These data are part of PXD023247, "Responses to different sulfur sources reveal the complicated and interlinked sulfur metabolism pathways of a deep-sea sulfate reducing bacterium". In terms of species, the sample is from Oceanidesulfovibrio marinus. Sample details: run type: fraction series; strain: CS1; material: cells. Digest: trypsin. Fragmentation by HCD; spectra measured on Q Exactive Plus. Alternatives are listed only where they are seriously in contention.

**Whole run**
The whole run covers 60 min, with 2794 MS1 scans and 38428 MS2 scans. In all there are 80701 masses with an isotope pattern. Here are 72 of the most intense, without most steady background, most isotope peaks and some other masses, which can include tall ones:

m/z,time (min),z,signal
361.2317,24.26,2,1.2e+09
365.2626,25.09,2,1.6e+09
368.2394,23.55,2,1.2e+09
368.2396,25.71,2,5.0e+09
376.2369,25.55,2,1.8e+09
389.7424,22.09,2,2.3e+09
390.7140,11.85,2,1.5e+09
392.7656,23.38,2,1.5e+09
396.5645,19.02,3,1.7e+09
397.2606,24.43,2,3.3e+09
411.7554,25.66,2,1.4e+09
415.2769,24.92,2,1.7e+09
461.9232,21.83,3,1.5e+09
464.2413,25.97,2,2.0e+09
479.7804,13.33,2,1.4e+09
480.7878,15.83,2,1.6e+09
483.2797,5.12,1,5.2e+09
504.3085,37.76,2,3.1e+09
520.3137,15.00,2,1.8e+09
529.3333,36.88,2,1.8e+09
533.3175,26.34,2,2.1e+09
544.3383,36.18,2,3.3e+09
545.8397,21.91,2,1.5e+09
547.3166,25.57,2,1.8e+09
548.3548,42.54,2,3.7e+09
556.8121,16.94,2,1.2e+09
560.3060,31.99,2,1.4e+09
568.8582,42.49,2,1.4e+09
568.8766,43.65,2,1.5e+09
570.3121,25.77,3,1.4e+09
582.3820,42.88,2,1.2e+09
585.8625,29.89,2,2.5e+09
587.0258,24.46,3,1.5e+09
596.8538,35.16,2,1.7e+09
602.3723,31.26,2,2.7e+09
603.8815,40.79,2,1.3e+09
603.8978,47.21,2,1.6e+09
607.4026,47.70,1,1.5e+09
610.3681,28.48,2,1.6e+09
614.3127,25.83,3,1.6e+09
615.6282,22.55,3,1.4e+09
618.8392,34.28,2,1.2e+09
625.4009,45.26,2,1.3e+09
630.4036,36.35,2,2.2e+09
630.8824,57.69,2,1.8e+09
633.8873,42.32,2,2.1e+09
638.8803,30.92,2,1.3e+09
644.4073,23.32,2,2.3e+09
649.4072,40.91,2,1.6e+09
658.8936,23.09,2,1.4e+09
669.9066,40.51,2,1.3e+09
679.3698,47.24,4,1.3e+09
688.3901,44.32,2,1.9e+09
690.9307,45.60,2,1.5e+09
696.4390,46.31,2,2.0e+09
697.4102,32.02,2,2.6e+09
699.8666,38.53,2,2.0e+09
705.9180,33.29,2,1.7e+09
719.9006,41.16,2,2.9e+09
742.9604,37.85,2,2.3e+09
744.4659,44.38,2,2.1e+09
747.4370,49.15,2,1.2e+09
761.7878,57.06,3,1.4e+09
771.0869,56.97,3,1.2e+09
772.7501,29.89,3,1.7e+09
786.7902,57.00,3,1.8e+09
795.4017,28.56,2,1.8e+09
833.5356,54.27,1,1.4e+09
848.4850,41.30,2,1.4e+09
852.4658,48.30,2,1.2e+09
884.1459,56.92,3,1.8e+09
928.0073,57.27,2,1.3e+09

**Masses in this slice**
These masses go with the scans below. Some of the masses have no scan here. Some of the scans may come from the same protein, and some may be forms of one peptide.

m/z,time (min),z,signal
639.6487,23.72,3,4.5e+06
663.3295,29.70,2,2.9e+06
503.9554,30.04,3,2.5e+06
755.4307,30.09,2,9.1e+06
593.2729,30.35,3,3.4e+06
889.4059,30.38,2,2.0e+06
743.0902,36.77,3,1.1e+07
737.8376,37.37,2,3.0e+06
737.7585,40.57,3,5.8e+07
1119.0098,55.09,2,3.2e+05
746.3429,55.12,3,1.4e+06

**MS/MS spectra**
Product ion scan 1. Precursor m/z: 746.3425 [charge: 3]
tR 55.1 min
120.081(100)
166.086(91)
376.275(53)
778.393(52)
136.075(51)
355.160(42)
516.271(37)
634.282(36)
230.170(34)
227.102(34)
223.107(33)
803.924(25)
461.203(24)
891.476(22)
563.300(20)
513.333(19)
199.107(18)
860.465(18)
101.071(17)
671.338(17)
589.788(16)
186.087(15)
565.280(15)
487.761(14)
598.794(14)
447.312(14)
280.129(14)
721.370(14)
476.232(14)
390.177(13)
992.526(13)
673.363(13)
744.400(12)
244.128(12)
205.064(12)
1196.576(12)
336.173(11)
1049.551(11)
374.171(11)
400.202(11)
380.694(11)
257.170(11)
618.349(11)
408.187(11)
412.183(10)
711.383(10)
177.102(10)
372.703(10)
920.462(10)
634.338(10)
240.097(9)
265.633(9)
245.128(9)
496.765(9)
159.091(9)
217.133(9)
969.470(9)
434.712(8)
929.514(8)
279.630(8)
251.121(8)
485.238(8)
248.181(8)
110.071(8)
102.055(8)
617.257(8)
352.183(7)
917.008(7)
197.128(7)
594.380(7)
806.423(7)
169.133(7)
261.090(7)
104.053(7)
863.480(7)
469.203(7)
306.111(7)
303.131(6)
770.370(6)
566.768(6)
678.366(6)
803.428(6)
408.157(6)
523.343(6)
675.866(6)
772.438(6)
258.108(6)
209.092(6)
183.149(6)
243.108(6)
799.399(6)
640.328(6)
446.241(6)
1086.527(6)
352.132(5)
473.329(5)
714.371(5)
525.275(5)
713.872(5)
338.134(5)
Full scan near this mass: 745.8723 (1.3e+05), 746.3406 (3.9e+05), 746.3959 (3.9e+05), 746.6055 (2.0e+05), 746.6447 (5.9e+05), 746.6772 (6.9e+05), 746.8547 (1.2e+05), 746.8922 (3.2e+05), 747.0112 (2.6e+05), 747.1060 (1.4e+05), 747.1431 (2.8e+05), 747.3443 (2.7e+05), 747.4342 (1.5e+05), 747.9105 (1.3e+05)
Candidate sequences:
1. (+229.16)-AFDASGLTGM(+15.99)FMEPEQGGF: confident
Source protein: Acyl-CoA dehydrogenase (E8L03_08910, A0ABX6NEM8)
Ion assignments: [(101.07, "immonium Q"), (102.06, "immonium E"), (104.05, "immonium M"), (120.08, "immonium F"), (166.09, "y1"), (223.11, "y2"), (230.17, "cleaved tag"), (243.11, "int. QGG"), (280.13, "y3"), (306.11, "int. TGM(+15.99)"), (352.13, "int. GM(+15.99)F"), (355.16, "int. PEQ"), (390.18, "y4-H2O"), (408.16, "int. FME"), (408.19, "y4"), (412.18, "int. PEQG"), (469.20, "int. PEQGG"), (563.30, "b3"), (617.26, "y6-NH3"), (634.28, "y6"), (634.34, "b4"), (721.37, "b5"), (778.39, "b6"), (863.48, "a7"), (891.48, "b7"), (992.53, "b8"), (1049.55, "b9"), (1196.58, "b10")]

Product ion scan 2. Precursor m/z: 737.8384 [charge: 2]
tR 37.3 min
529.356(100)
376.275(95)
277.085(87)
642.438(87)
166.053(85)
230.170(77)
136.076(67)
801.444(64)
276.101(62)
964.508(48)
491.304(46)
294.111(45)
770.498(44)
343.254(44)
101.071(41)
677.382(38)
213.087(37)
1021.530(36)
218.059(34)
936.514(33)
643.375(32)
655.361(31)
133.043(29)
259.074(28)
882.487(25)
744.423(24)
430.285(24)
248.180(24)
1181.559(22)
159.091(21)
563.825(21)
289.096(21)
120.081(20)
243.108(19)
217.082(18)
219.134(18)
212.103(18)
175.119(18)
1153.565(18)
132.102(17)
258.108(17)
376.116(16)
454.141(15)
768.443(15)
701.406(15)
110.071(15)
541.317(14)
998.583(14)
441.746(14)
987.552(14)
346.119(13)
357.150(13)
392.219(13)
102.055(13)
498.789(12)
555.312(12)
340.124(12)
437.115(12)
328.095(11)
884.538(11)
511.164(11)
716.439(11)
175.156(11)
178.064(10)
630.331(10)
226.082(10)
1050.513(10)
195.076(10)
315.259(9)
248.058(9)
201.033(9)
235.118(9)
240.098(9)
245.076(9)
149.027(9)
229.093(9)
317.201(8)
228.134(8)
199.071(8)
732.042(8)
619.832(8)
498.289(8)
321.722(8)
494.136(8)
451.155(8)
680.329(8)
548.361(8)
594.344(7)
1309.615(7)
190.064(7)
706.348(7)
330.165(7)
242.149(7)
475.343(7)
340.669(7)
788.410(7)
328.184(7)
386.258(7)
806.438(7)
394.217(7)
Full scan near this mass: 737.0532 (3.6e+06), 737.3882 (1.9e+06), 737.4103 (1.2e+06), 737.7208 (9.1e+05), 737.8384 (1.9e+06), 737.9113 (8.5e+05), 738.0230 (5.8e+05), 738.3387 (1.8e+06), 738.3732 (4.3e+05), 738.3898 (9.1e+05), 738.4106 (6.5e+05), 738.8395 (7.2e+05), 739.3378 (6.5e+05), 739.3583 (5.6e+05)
Candidate sequences:
1. (+229.16)-LWNTGYGC(+57.02)QM(+15.99): confident
Source protein: Acyl-CoA dehydrogenase (E8L03_08910, A0ABX6NEM8)
Ion assignments: [(101.07, "immonium Q"), (102.06, "y1-CH4SO"), (133.04, "immonium C(cam)"), (136.08, "immonium Y"), (159.09, "immonium W"), (166.05, "y1"), (230.17, "cleaved tag"), (276.10, "y2-H2O"), (277.09, "y2-NH3"), (294.11, "y2"), (315.26, "a1"), (343.25, "b1"), (346.12, "int. GC(+57.02)Q"), (437.12, "y3-NH3"), (454.14, "y3"), (494.14, "y4-NH3"), (511.16, "y4"), (643.38, "b3"), (744.42, "b4"), (801.44, "b5"), (936.51, "a6"), (964.51, "b6"), (1021.53, "b7"), (1153.57, "a8"), (1181.56, "b8"), (1309.62, "b9")]

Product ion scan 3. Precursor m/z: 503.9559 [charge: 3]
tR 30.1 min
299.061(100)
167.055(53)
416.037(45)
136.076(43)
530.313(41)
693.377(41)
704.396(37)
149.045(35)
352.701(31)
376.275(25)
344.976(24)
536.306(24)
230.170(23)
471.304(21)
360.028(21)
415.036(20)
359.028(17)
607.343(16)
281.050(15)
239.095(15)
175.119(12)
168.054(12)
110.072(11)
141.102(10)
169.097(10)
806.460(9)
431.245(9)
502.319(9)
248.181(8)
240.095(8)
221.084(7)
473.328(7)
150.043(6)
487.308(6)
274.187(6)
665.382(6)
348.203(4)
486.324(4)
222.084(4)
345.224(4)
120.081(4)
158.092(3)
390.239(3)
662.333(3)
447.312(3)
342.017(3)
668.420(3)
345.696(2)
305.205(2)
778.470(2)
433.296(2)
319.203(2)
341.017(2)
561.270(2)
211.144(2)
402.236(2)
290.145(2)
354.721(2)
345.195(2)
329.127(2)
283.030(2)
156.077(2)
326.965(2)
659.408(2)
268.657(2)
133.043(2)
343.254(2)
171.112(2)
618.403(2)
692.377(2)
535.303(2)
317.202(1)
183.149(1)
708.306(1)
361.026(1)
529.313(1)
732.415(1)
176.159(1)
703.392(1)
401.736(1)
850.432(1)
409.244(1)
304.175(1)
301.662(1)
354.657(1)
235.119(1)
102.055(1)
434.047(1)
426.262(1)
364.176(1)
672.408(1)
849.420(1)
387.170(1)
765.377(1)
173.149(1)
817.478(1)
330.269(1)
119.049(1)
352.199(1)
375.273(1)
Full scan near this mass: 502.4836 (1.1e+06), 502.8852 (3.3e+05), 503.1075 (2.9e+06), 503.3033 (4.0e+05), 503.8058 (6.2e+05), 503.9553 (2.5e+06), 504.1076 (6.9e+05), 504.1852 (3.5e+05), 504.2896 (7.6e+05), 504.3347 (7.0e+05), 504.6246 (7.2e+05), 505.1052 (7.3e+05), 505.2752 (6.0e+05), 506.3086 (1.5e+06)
Candidate sequences:
1. (+229.16)-SNVYIPAC(+57.02)K(+229.16): confident
Source protein: Acyl-CoA dehydrogenase (E8L03_08910, A0ABX6NEM8)
Ion assignments: [(133.04, "immonium C(cam)"), (136.08, "immonium Y"), (230.17, "cleaved tag"), (268.66, "y2^2+"), (304.18, "y3^2+"), (317.20, "b1"), (329.13, "int. PAC(+57.02)"), (352.70, "y4^2+"), (376.28, "y1"), (409.24, "y5^2+"), (431.25, "b2"), (502.32, "a3"), (530.31, "b3"), (536.31, "y2"), (607.34, "y3"), (665.38, "a4"), (693.38, "b4"), (704.40, "y4"), (778.47, "a5"), (806.46, "b5"), (817.48, "y5")]

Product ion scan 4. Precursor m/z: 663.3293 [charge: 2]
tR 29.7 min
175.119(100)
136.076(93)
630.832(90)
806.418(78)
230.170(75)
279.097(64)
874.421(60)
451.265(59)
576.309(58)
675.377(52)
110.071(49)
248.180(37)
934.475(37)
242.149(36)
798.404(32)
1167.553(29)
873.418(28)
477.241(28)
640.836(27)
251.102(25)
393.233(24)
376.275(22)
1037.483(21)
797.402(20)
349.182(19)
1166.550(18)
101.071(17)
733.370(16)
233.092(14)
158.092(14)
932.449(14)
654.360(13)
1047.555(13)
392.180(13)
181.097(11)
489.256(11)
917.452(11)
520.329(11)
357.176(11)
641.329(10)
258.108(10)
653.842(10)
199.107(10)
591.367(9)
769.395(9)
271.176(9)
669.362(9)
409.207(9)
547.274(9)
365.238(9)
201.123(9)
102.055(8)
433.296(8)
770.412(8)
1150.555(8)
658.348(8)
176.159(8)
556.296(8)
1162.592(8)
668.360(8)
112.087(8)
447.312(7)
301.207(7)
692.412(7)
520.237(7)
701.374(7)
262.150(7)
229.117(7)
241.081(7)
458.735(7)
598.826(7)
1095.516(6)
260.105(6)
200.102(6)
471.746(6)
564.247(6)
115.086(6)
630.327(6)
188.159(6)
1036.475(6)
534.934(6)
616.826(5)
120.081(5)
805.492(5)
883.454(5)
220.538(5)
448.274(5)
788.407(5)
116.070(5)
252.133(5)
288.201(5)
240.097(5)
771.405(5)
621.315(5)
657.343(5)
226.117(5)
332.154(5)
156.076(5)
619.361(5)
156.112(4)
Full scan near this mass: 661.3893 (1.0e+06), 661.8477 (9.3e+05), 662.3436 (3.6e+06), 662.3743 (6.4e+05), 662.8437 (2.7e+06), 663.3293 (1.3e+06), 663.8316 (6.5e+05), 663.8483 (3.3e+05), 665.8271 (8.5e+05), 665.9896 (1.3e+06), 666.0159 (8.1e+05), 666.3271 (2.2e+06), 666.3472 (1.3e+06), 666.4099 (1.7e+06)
Candidate sequences:
1. YDLQMVVQSSR: confident
Source protein: Acyl-CoA dehydrogenase (E8L03_08910, A0ABX6NEM8)
Ion assignments: [(101.07, "immonium Q"), (112.09, "immonium R-NH3"), (136.08, "immonium Y"), (158.09, "y1-NH3"), (175.12, "y1"), (251.10, "a2"), (262.15, "y2"), (279.10, "b2"), (332.15, "y3-NH3"), (349.18, "y3"), (357.18, "int. DLQ"), (392.18, "b3"), (458.74, "y8-H2O^2+"), (477.24, "y4"), (520.24, "b4"), (576.31, "y5"), (658.35, "y6-NH3"), (675.38, "y6"), (788.41, "y7-H2O"), (806.42, "y7"), (917.45, "y8-NH3"), (934.48, "y8"), (1047.56, "y9"), (1162.59, "y10")]

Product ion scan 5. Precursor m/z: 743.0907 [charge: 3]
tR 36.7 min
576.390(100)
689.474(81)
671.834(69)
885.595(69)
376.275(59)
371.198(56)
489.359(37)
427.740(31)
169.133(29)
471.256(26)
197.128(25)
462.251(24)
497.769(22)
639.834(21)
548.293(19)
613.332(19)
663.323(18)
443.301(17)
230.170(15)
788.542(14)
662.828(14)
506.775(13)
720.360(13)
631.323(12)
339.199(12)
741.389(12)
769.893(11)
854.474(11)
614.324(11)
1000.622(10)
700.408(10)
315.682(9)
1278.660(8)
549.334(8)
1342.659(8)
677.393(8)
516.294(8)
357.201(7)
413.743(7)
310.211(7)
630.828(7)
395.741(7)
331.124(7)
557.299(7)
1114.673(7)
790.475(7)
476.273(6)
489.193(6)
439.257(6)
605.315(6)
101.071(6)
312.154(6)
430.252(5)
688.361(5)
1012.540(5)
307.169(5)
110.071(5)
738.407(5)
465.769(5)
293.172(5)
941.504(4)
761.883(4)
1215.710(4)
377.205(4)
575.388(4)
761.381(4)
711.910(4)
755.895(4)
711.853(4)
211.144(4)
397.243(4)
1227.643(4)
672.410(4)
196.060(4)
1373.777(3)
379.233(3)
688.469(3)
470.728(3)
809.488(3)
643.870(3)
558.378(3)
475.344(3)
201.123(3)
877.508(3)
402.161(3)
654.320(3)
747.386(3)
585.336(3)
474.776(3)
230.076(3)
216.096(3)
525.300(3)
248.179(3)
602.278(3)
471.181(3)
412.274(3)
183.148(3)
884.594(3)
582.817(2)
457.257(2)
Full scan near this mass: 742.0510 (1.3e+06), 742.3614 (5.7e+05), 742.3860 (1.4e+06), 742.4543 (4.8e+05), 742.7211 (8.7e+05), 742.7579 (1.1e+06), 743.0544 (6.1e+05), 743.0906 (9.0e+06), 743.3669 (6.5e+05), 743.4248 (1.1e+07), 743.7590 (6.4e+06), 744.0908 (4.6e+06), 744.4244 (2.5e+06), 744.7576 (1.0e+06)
Candidate sequences:
1. (+229.16)-M(+15.99)VHQLSATNDPVLSLK(+229.16): confident
Source protein: Acyl-CoA dehydrogenase (E8L03_08910, A0ABX6NEM8)
Ion assignments: [(101.07, "immonium Q"), (110.07, "immonium H"), (169.13, "int. PV-CO"), (197.13, "int. PV"), (201.12, "int. LS"), (216.10, "int. TN"), (230.08, "int. ND"), (230.17, "cleaved tag"), (307.17, "b3^2+"), (310.21, "int. PVL"), (312.15, "int. DPV"), (331.12, "int. TND"), (371.20, "b4^2+"), (376.28, "y1"), (377.21, "b1"), (397.24, "int. PVLS"), (402.16, "int. ATND"), (412.27, "b2-CH4SO"), (427.74, "b5^2+"), (443.30, "y6^2+"), (462.25, "b6-H2O^2+"), (471.26, "b6^2+"), (476.27, "b2"), (489.36, "y2"), (497.77, "b7-H2O^2+"), (506.78, "b7^2+"), (548.29, "b8-H2O^2+"), (549.33, "b3-CH4SO"), (557.30, "b8^2+"), (558.38, "y3-H2O"), (576.39, "y3"), (585.34, "a3"), (605.32, "b9-H2O^2+"), (613.33, "b3"), (614.32, "b9^2+"), (662.83, "b10-H2O^2+"), (663.32, "b10-NH3^2+"), (671.83, "b10^2+"), (677.39, "b4-CH4SO"), (689.47, "y4"), (711.85, "b11-NH3^2+"), (720.36, "b11^2+"), (741.39, "b4"), (761.38, "b12-NH3^2+"), (761.88, "b12-NH3^2+ M+1"), (769.89, "b12^2+"), (788.54, "y5"), (790.48, "b5-CH4SO"), (854.47, "b5"), (877.51, "b6-CH4SO"), (885.60, "y6"), (941.50, "b6"), (1000.62, "y7"), (1012.54, "b7"), (1114.67, "y8"), (1215.71, "y9"), (1227.64, "b9"), (1278.66, "b10-CH4SO"), (1342.66, "b10"), (1373.78, "y11")]

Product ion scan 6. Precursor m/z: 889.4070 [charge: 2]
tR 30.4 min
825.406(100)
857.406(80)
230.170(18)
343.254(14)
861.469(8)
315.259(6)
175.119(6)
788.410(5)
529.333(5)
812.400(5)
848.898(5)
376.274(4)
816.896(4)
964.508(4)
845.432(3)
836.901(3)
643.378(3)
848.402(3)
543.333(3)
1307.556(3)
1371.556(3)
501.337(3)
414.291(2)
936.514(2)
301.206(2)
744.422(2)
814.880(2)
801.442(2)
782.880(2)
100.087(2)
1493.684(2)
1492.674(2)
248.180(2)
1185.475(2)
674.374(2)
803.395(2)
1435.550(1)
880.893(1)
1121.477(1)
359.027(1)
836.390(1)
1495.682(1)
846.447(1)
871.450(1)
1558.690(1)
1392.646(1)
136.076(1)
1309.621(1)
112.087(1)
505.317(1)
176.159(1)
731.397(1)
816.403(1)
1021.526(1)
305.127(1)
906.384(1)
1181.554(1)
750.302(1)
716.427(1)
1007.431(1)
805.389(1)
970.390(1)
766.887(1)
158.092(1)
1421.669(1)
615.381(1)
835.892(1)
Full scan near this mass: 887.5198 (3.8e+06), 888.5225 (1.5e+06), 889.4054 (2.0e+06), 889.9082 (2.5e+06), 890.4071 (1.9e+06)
Relative to scan 2, the neutral mass is about 303.14 Da heavier. The peaks in common include that scan's b1, b3, b4, b5, b6, b7, b8 and b9.
Candidate sequences:
1. (+229.16)-LWNTGYGC(+57.02)QM(+15.99)M(+15.99)R: confident
Source protein: Acyl-CoA dehydrogenase (E8L03_08910, A0ABX6NEM8)
Ion assignments: [(112.09, "immonium R-NH3"), (136.08, "immonium Y"), (158.09, "y1-NH3"), (175.12, "y1"), (230.17, "cleaved tag"), (305.13, "y2-NH3"), (315.26, "a1"), (343.25, "b1"), (501.34, "a2"), (529.33, "b2"), (615.38, "a3"), (643.38, "b3"), (716.43, "a4"), (744.42, "b4"), (750.30, "y6-CH4SO"), (801.44, "b5"), (857.41, "prec-CH4SO^2+"), (880.89, "prec-NH3^2+"), (936.51, "a6"), (964.51, "b6"), (970.39, "y8-CH4SO"), (1021.53, "b7"), (1181.55, "b8"), (1185.48, "y10-CH4SO"), (1309.62, "b9"), (1371.56, "y11-CH4SO"), (1392.65, "b10-CH4SO"), (1435.55, "y11")]

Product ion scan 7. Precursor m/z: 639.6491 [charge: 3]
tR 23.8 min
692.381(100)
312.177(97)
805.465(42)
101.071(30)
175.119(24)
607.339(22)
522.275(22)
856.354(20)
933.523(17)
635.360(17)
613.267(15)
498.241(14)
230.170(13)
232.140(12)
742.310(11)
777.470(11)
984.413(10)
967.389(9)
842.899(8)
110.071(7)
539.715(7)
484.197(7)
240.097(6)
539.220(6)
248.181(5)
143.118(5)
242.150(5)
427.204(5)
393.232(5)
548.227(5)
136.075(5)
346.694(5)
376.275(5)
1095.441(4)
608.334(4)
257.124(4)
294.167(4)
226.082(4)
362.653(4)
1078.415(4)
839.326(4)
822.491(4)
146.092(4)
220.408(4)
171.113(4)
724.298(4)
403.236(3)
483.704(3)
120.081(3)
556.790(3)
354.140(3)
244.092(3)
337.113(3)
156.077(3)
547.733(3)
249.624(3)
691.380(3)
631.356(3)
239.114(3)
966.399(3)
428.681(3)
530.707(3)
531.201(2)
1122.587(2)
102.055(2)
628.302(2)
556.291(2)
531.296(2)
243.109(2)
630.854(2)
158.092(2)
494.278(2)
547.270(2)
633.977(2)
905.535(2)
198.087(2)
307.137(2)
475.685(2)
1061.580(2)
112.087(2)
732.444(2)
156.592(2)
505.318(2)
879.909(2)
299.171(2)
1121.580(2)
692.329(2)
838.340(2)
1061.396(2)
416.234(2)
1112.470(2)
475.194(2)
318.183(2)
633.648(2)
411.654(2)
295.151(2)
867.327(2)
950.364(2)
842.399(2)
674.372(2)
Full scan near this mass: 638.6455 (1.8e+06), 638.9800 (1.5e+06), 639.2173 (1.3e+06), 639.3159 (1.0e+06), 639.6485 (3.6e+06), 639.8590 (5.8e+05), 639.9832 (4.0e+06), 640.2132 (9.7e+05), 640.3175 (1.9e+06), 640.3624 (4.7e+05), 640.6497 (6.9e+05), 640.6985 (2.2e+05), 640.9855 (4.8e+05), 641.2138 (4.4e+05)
Candidate sequences:
1. (+229.16)-YELGLQQNEDAN(+0.98)HR: confident
Source protein: Acyl-CoA dehydrogenase (E8L03_08910, A0ABX6NEM8)
Ion assignments: [(101.07, "immonium Q"), (102.06, "immonium E"), (110.07, "immonium H"), (112.09, "immonium R-NH3"), (136.08, "immonium Y"), (143.12, "int. LG-CO"), (156.59, "y2^2+"), (158.09, "y1-NH3"), (171.11, "int. LG"), (175.12, "y1"), (226.08, "int. NE-H2O"), (230.17, "cleaved tag"), (242.15, "int. LQ"), (243.11, "int. QN"), (244.09, "int. NE"), (249.62, "y4^2+"), (257.12, "int. QQ"), (294.17, "y2-H2O"), (295.15, "y2-NH3"), (299.17, "int. GLQ"), (307.14, "y5^2+"), (312.18, "y2"), (362.65, "y6-H2O^2+"), (393.23, "b1"), (427.20, "y3"), (428.68, "y7^2+"), (483.70, "y8-H2O^2+"), (484.20, "y8-NH3^2+"), (494.28, "a2"), (498.24, "y4"), (522.28, "b2"), (547.73, "y9-H2O^2+"), (548.23, "y9-NH3^2+"), (613.27, "y5"), (633.65, "prec-H2O^3+"), (633.98, "prec-NH3^3+"), (635.36, "b3"), (674.37, "b4-H2O"), (692.38, "b4"), (724.30, "y6-H2O"), (742.31, "y6"), (777.47, "a5"), (805.47, "b5"), (838.34, "y7-H2O"), (839.33, "y7-NH3"), (856.35, "y7"), (933.52, "b6"), (966.40, "y8-H2O"), (967.39, "y8-NH3"), (984.41, "y8"), (1061.58, "b7"), (1095.44, "y9-NH3"), (1112.47, "y9")]

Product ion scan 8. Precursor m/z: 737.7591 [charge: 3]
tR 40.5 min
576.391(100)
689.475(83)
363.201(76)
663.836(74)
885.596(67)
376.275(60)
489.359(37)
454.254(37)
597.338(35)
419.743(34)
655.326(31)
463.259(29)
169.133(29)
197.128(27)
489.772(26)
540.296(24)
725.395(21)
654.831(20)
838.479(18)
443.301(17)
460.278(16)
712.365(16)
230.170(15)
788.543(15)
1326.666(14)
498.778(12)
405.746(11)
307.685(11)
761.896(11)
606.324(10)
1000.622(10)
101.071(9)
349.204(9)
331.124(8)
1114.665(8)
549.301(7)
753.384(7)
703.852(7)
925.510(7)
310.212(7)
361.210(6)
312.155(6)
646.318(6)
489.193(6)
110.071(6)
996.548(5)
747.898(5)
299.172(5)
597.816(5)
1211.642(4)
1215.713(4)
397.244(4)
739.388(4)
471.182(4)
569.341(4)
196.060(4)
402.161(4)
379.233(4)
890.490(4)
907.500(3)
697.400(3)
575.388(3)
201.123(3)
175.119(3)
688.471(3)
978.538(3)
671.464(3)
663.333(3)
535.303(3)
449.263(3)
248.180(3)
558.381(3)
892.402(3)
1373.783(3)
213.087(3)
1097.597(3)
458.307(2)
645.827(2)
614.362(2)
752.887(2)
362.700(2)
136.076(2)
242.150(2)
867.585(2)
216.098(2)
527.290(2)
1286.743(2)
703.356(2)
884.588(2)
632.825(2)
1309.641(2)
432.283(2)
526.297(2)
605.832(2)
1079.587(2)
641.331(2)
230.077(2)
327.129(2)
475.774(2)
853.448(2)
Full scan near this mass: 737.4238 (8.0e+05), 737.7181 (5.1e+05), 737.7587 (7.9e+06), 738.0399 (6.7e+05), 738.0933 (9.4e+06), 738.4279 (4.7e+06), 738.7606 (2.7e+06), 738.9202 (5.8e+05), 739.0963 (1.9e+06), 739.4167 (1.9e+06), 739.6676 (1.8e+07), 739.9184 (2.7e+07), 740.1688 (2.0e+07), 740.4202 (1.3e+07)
Against scan 5, this peptide measures about 15.99 Da lighter. The peaks in common include scan 5's y4, y5, y6, y6^2+, y7, y8, y9 and y11. Shifted by that mass, divided by the ion's charge: that scan's b1 to 361.21, b2 to 460.28, b3 to 597.34, b3^2+ to 299.17, b4 to 725.40.
Candidate sequences:
1. (+229.16)-MVHQLSATNDPVLSLK(+229.16): confident
Source protein: Acyl-CoA dehydrogenase (E8L03_08910, A0ABX6NEM8)
Ion assignments: [(101.07, "immonium Q"), (110.07, "immonium H"), (169.13, "int. PV-CO"), (197.13, "int. PV"), (201.12, "int. LS"), (213.09, "int. DP"), (216.10, "int. TN"), (230.08, "int. ND"), (230.17, "cleaved tag"), (242.15, "int. QL"), (299.17, "b3^2+"), (310.21, "int. PVL"), (312.16, "int. DPV"), (327.13, "int. NDP"), (331.12, "int. TND"), (361.21, "b1"), (363.20, "b4^2+"), (376.28, "y1"), (397.24, "int. PVLS"), (402.16, "int. ATND"), (419.74, "b5^2+"), (432.28, "a2"), (443.30, "y6^2+"), (454.25, "b6-H2O^2+"), (460.28, "b2"), (463.26, "b6^2+"), (489.36, "y2"), (489.77, "b7-H2O^2+"), (498.78, "b7^2+"), (540.30, "b8-H2O^2+"), (549.30, "b8^2+"), (558.38, "y3-H2O"), (569.34, "a3"), (576.39, "y3"), (597.34, "b3"), (597.82, "b9-NH3^2+"), (606.32, "b9^2+"), (654.83, "b10-H2O^2+"), (655.33, "b10-NH3^2+"), (663.84, "b10^2+"), (671.46, "y4-H2O"), (689.48, "y4"), (697.40, "a4"), (703.36, "b11-H2O^2+"), (703.85, "b11-NH3^2+"), (712.37, "b11^2+"), (725.40, "b4"), (752.89, "b12-H2O^2+"), (753.38, "b12-NH3^2+"), (761.90, "b12^2+"), (788.54, "y5"), (838.48, "b5"), (853.45, "b14-NH3^2+"), (867.59, "y6-H2O"), (885.60, "y6"), (907.50, "b6-H2O"), (925.51, "b6"), (978.54, "b7-H2O"), (996.55, "b7"), (1000.62, "y7"), (1079.59, "b8-H2O"), (1097.60, "b8"), (1114.67, "y8"), (1211.64, "b9"), (1215.71, "y9"), (1286.74, "y10"), (1309.64, "b10-NH3"), (1326.67, "b10"), (1373.78, "y11")]

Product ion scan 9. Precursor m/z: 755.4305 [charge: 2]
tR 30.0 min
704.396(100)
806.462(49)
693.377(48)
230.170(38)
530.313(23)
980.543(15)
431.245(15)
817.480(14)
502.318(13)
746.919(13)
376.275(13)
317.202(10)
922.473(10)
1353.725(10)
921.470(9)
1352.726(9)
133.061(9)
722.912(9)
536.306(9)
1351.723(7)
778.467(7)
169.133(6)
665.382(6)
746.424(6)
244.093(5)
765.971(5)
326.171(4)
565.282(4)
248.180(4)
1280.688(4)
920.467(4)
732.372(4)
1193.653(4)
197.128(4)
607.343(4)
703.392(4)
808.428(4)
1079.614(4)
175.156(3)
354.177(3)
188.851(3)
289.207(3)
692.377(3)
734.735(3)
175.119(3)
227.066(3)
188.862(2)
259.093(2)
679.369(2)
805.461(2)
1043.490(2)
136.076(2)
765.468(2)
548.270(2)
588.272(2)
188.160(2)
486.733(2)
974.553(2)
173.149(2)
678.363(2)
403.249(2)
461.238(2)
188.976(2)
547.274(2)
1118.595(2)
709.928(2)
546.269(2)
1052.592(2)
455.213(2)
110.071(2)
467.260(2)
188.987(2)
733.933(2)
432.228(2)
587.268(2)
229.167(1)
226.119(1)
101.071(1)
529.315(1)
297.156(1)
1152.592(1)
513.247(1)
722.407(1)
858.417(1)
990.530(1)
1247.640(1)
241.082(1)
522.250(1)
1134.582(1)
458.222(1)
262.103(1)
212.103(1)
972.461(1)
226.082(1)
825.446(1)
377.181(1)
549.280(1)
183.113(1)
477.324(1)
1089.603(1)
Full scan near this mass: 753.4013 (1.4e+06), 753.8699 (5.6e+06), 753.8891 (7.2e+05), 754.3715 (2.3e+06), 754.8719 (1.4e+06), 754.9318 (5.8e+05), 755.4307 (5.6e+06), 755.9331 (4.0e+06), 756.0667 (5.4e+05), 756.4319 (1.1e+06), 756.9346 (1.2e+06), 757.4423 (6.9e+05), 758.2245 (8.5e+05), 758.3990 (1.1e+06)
The same neutral mass as scan 3, in a different charge state and at about the same time. The peaks in common include that scan's b3, b4, b5, y1, y2, y3, y4 and y5.
Candidate sequences:
1. (+229.16)-SNVYIPAC(+57.02)K(+229.16): confident
Source protein: Acyl-CoA dehydrogenase (E8L03_08910, A0ABX6NEM8)
Ion assignments: [(136.08, "immonium Y"), (230.17, "cleaved tag"), (289.21, "a1"), (317.20, "b1"), (376.28, "y1"), (377.18, "int. NVY"), (403.25, "a2"), (431.25, "b2"), (502.32, "a3"), (530.31, "b3"), (536.31, "y2"), (607.34, "y3"), (665.38, "a4"), (693.38, "b4"), (704.40, "y4"), (746.42, "prec-H2O^2+"), (746.92, "prec-NH3^2+"), (778.47, "a5"), (806.46, "b5"), (817.48, "y5"), (974.55, "b7"), (980.54, "y6"), (1079.61, "y7"), (1134.58, "b8"), (1193.65, "y8")]

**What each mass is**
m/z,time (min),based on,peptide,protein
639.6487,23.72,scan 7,(+229.16)-YELGLQQNEDAN(+0.98)HR,Acyl-CoA dehydrogenase (A0ABX6NEM8)
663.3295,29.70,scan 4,YDLQMVVQSSR,Acyl-CoA dehydrogenase (A0ABX6NEM8)
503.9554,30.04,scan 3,(+229.16)-SNVYIPAC(+57.02)K(+229.16),Acyl-CoA dehydrogenase (A0ABX6NEM8)
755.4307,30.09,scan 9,(+229.16)-SNVYIPAC(+57.02)K(+229.16),Acyl-CoA dehydrogenase (A0ABX6NEM8)
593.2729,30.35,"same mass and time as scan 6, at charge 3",(+229.16)-LWNTGYGC(+57.02)QM(+15.99)M(+15.99)R,Acyl-CoA dehydrogenase (A0ABX6NEM8)
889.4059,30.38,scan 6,(+229.16)-LWNTGYGC(+57.02)QM(+15.99)M(+15.99)R,Acyl-CoA dehydrogenase (A0ABX6NEM8)
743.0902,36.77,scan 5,(+229.16)-M(+15.99)VHQLSATNDPVLSLK(+229.16),Acyl-CoA dehydrogenase (A0ABX6NEM8)
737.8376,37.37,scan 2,(+229.16)-LWNTGYGC(+57.02)QM(+15.99),Acyl-CoA dehydrogenase (A0ABX6NEM8)
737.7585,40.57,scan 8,(+229.16)-MVHQLSATNDPVLSLK(+229.16),Acyl-CoA dehydrogenase (A0ABX6NEM8)
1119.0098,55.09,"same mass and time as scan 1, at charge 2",(+229.16)-AFDASGLTGM(+15.99)FMEPEQGGF,Acyl-CoA dehydrogenase (A0ABX6NEM8)
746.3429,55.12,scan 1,(+229.16)-AFDASGLTGM(+15.99)FMEPEQGGF,Acyl-CoA dehydrogenase (A0ABX6NEM8)

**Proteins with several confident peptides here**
- Scans 1, 2, 3, 4, 5, 6, 7, 8 and 9: 7 peptides of Acyl-CoA dehydrogenase (E8L03_08910, A0ABX6NEM8). These scans cover residues 23-33, 64-82, 238-253, 326-339 and 434-454 of its 700 residues.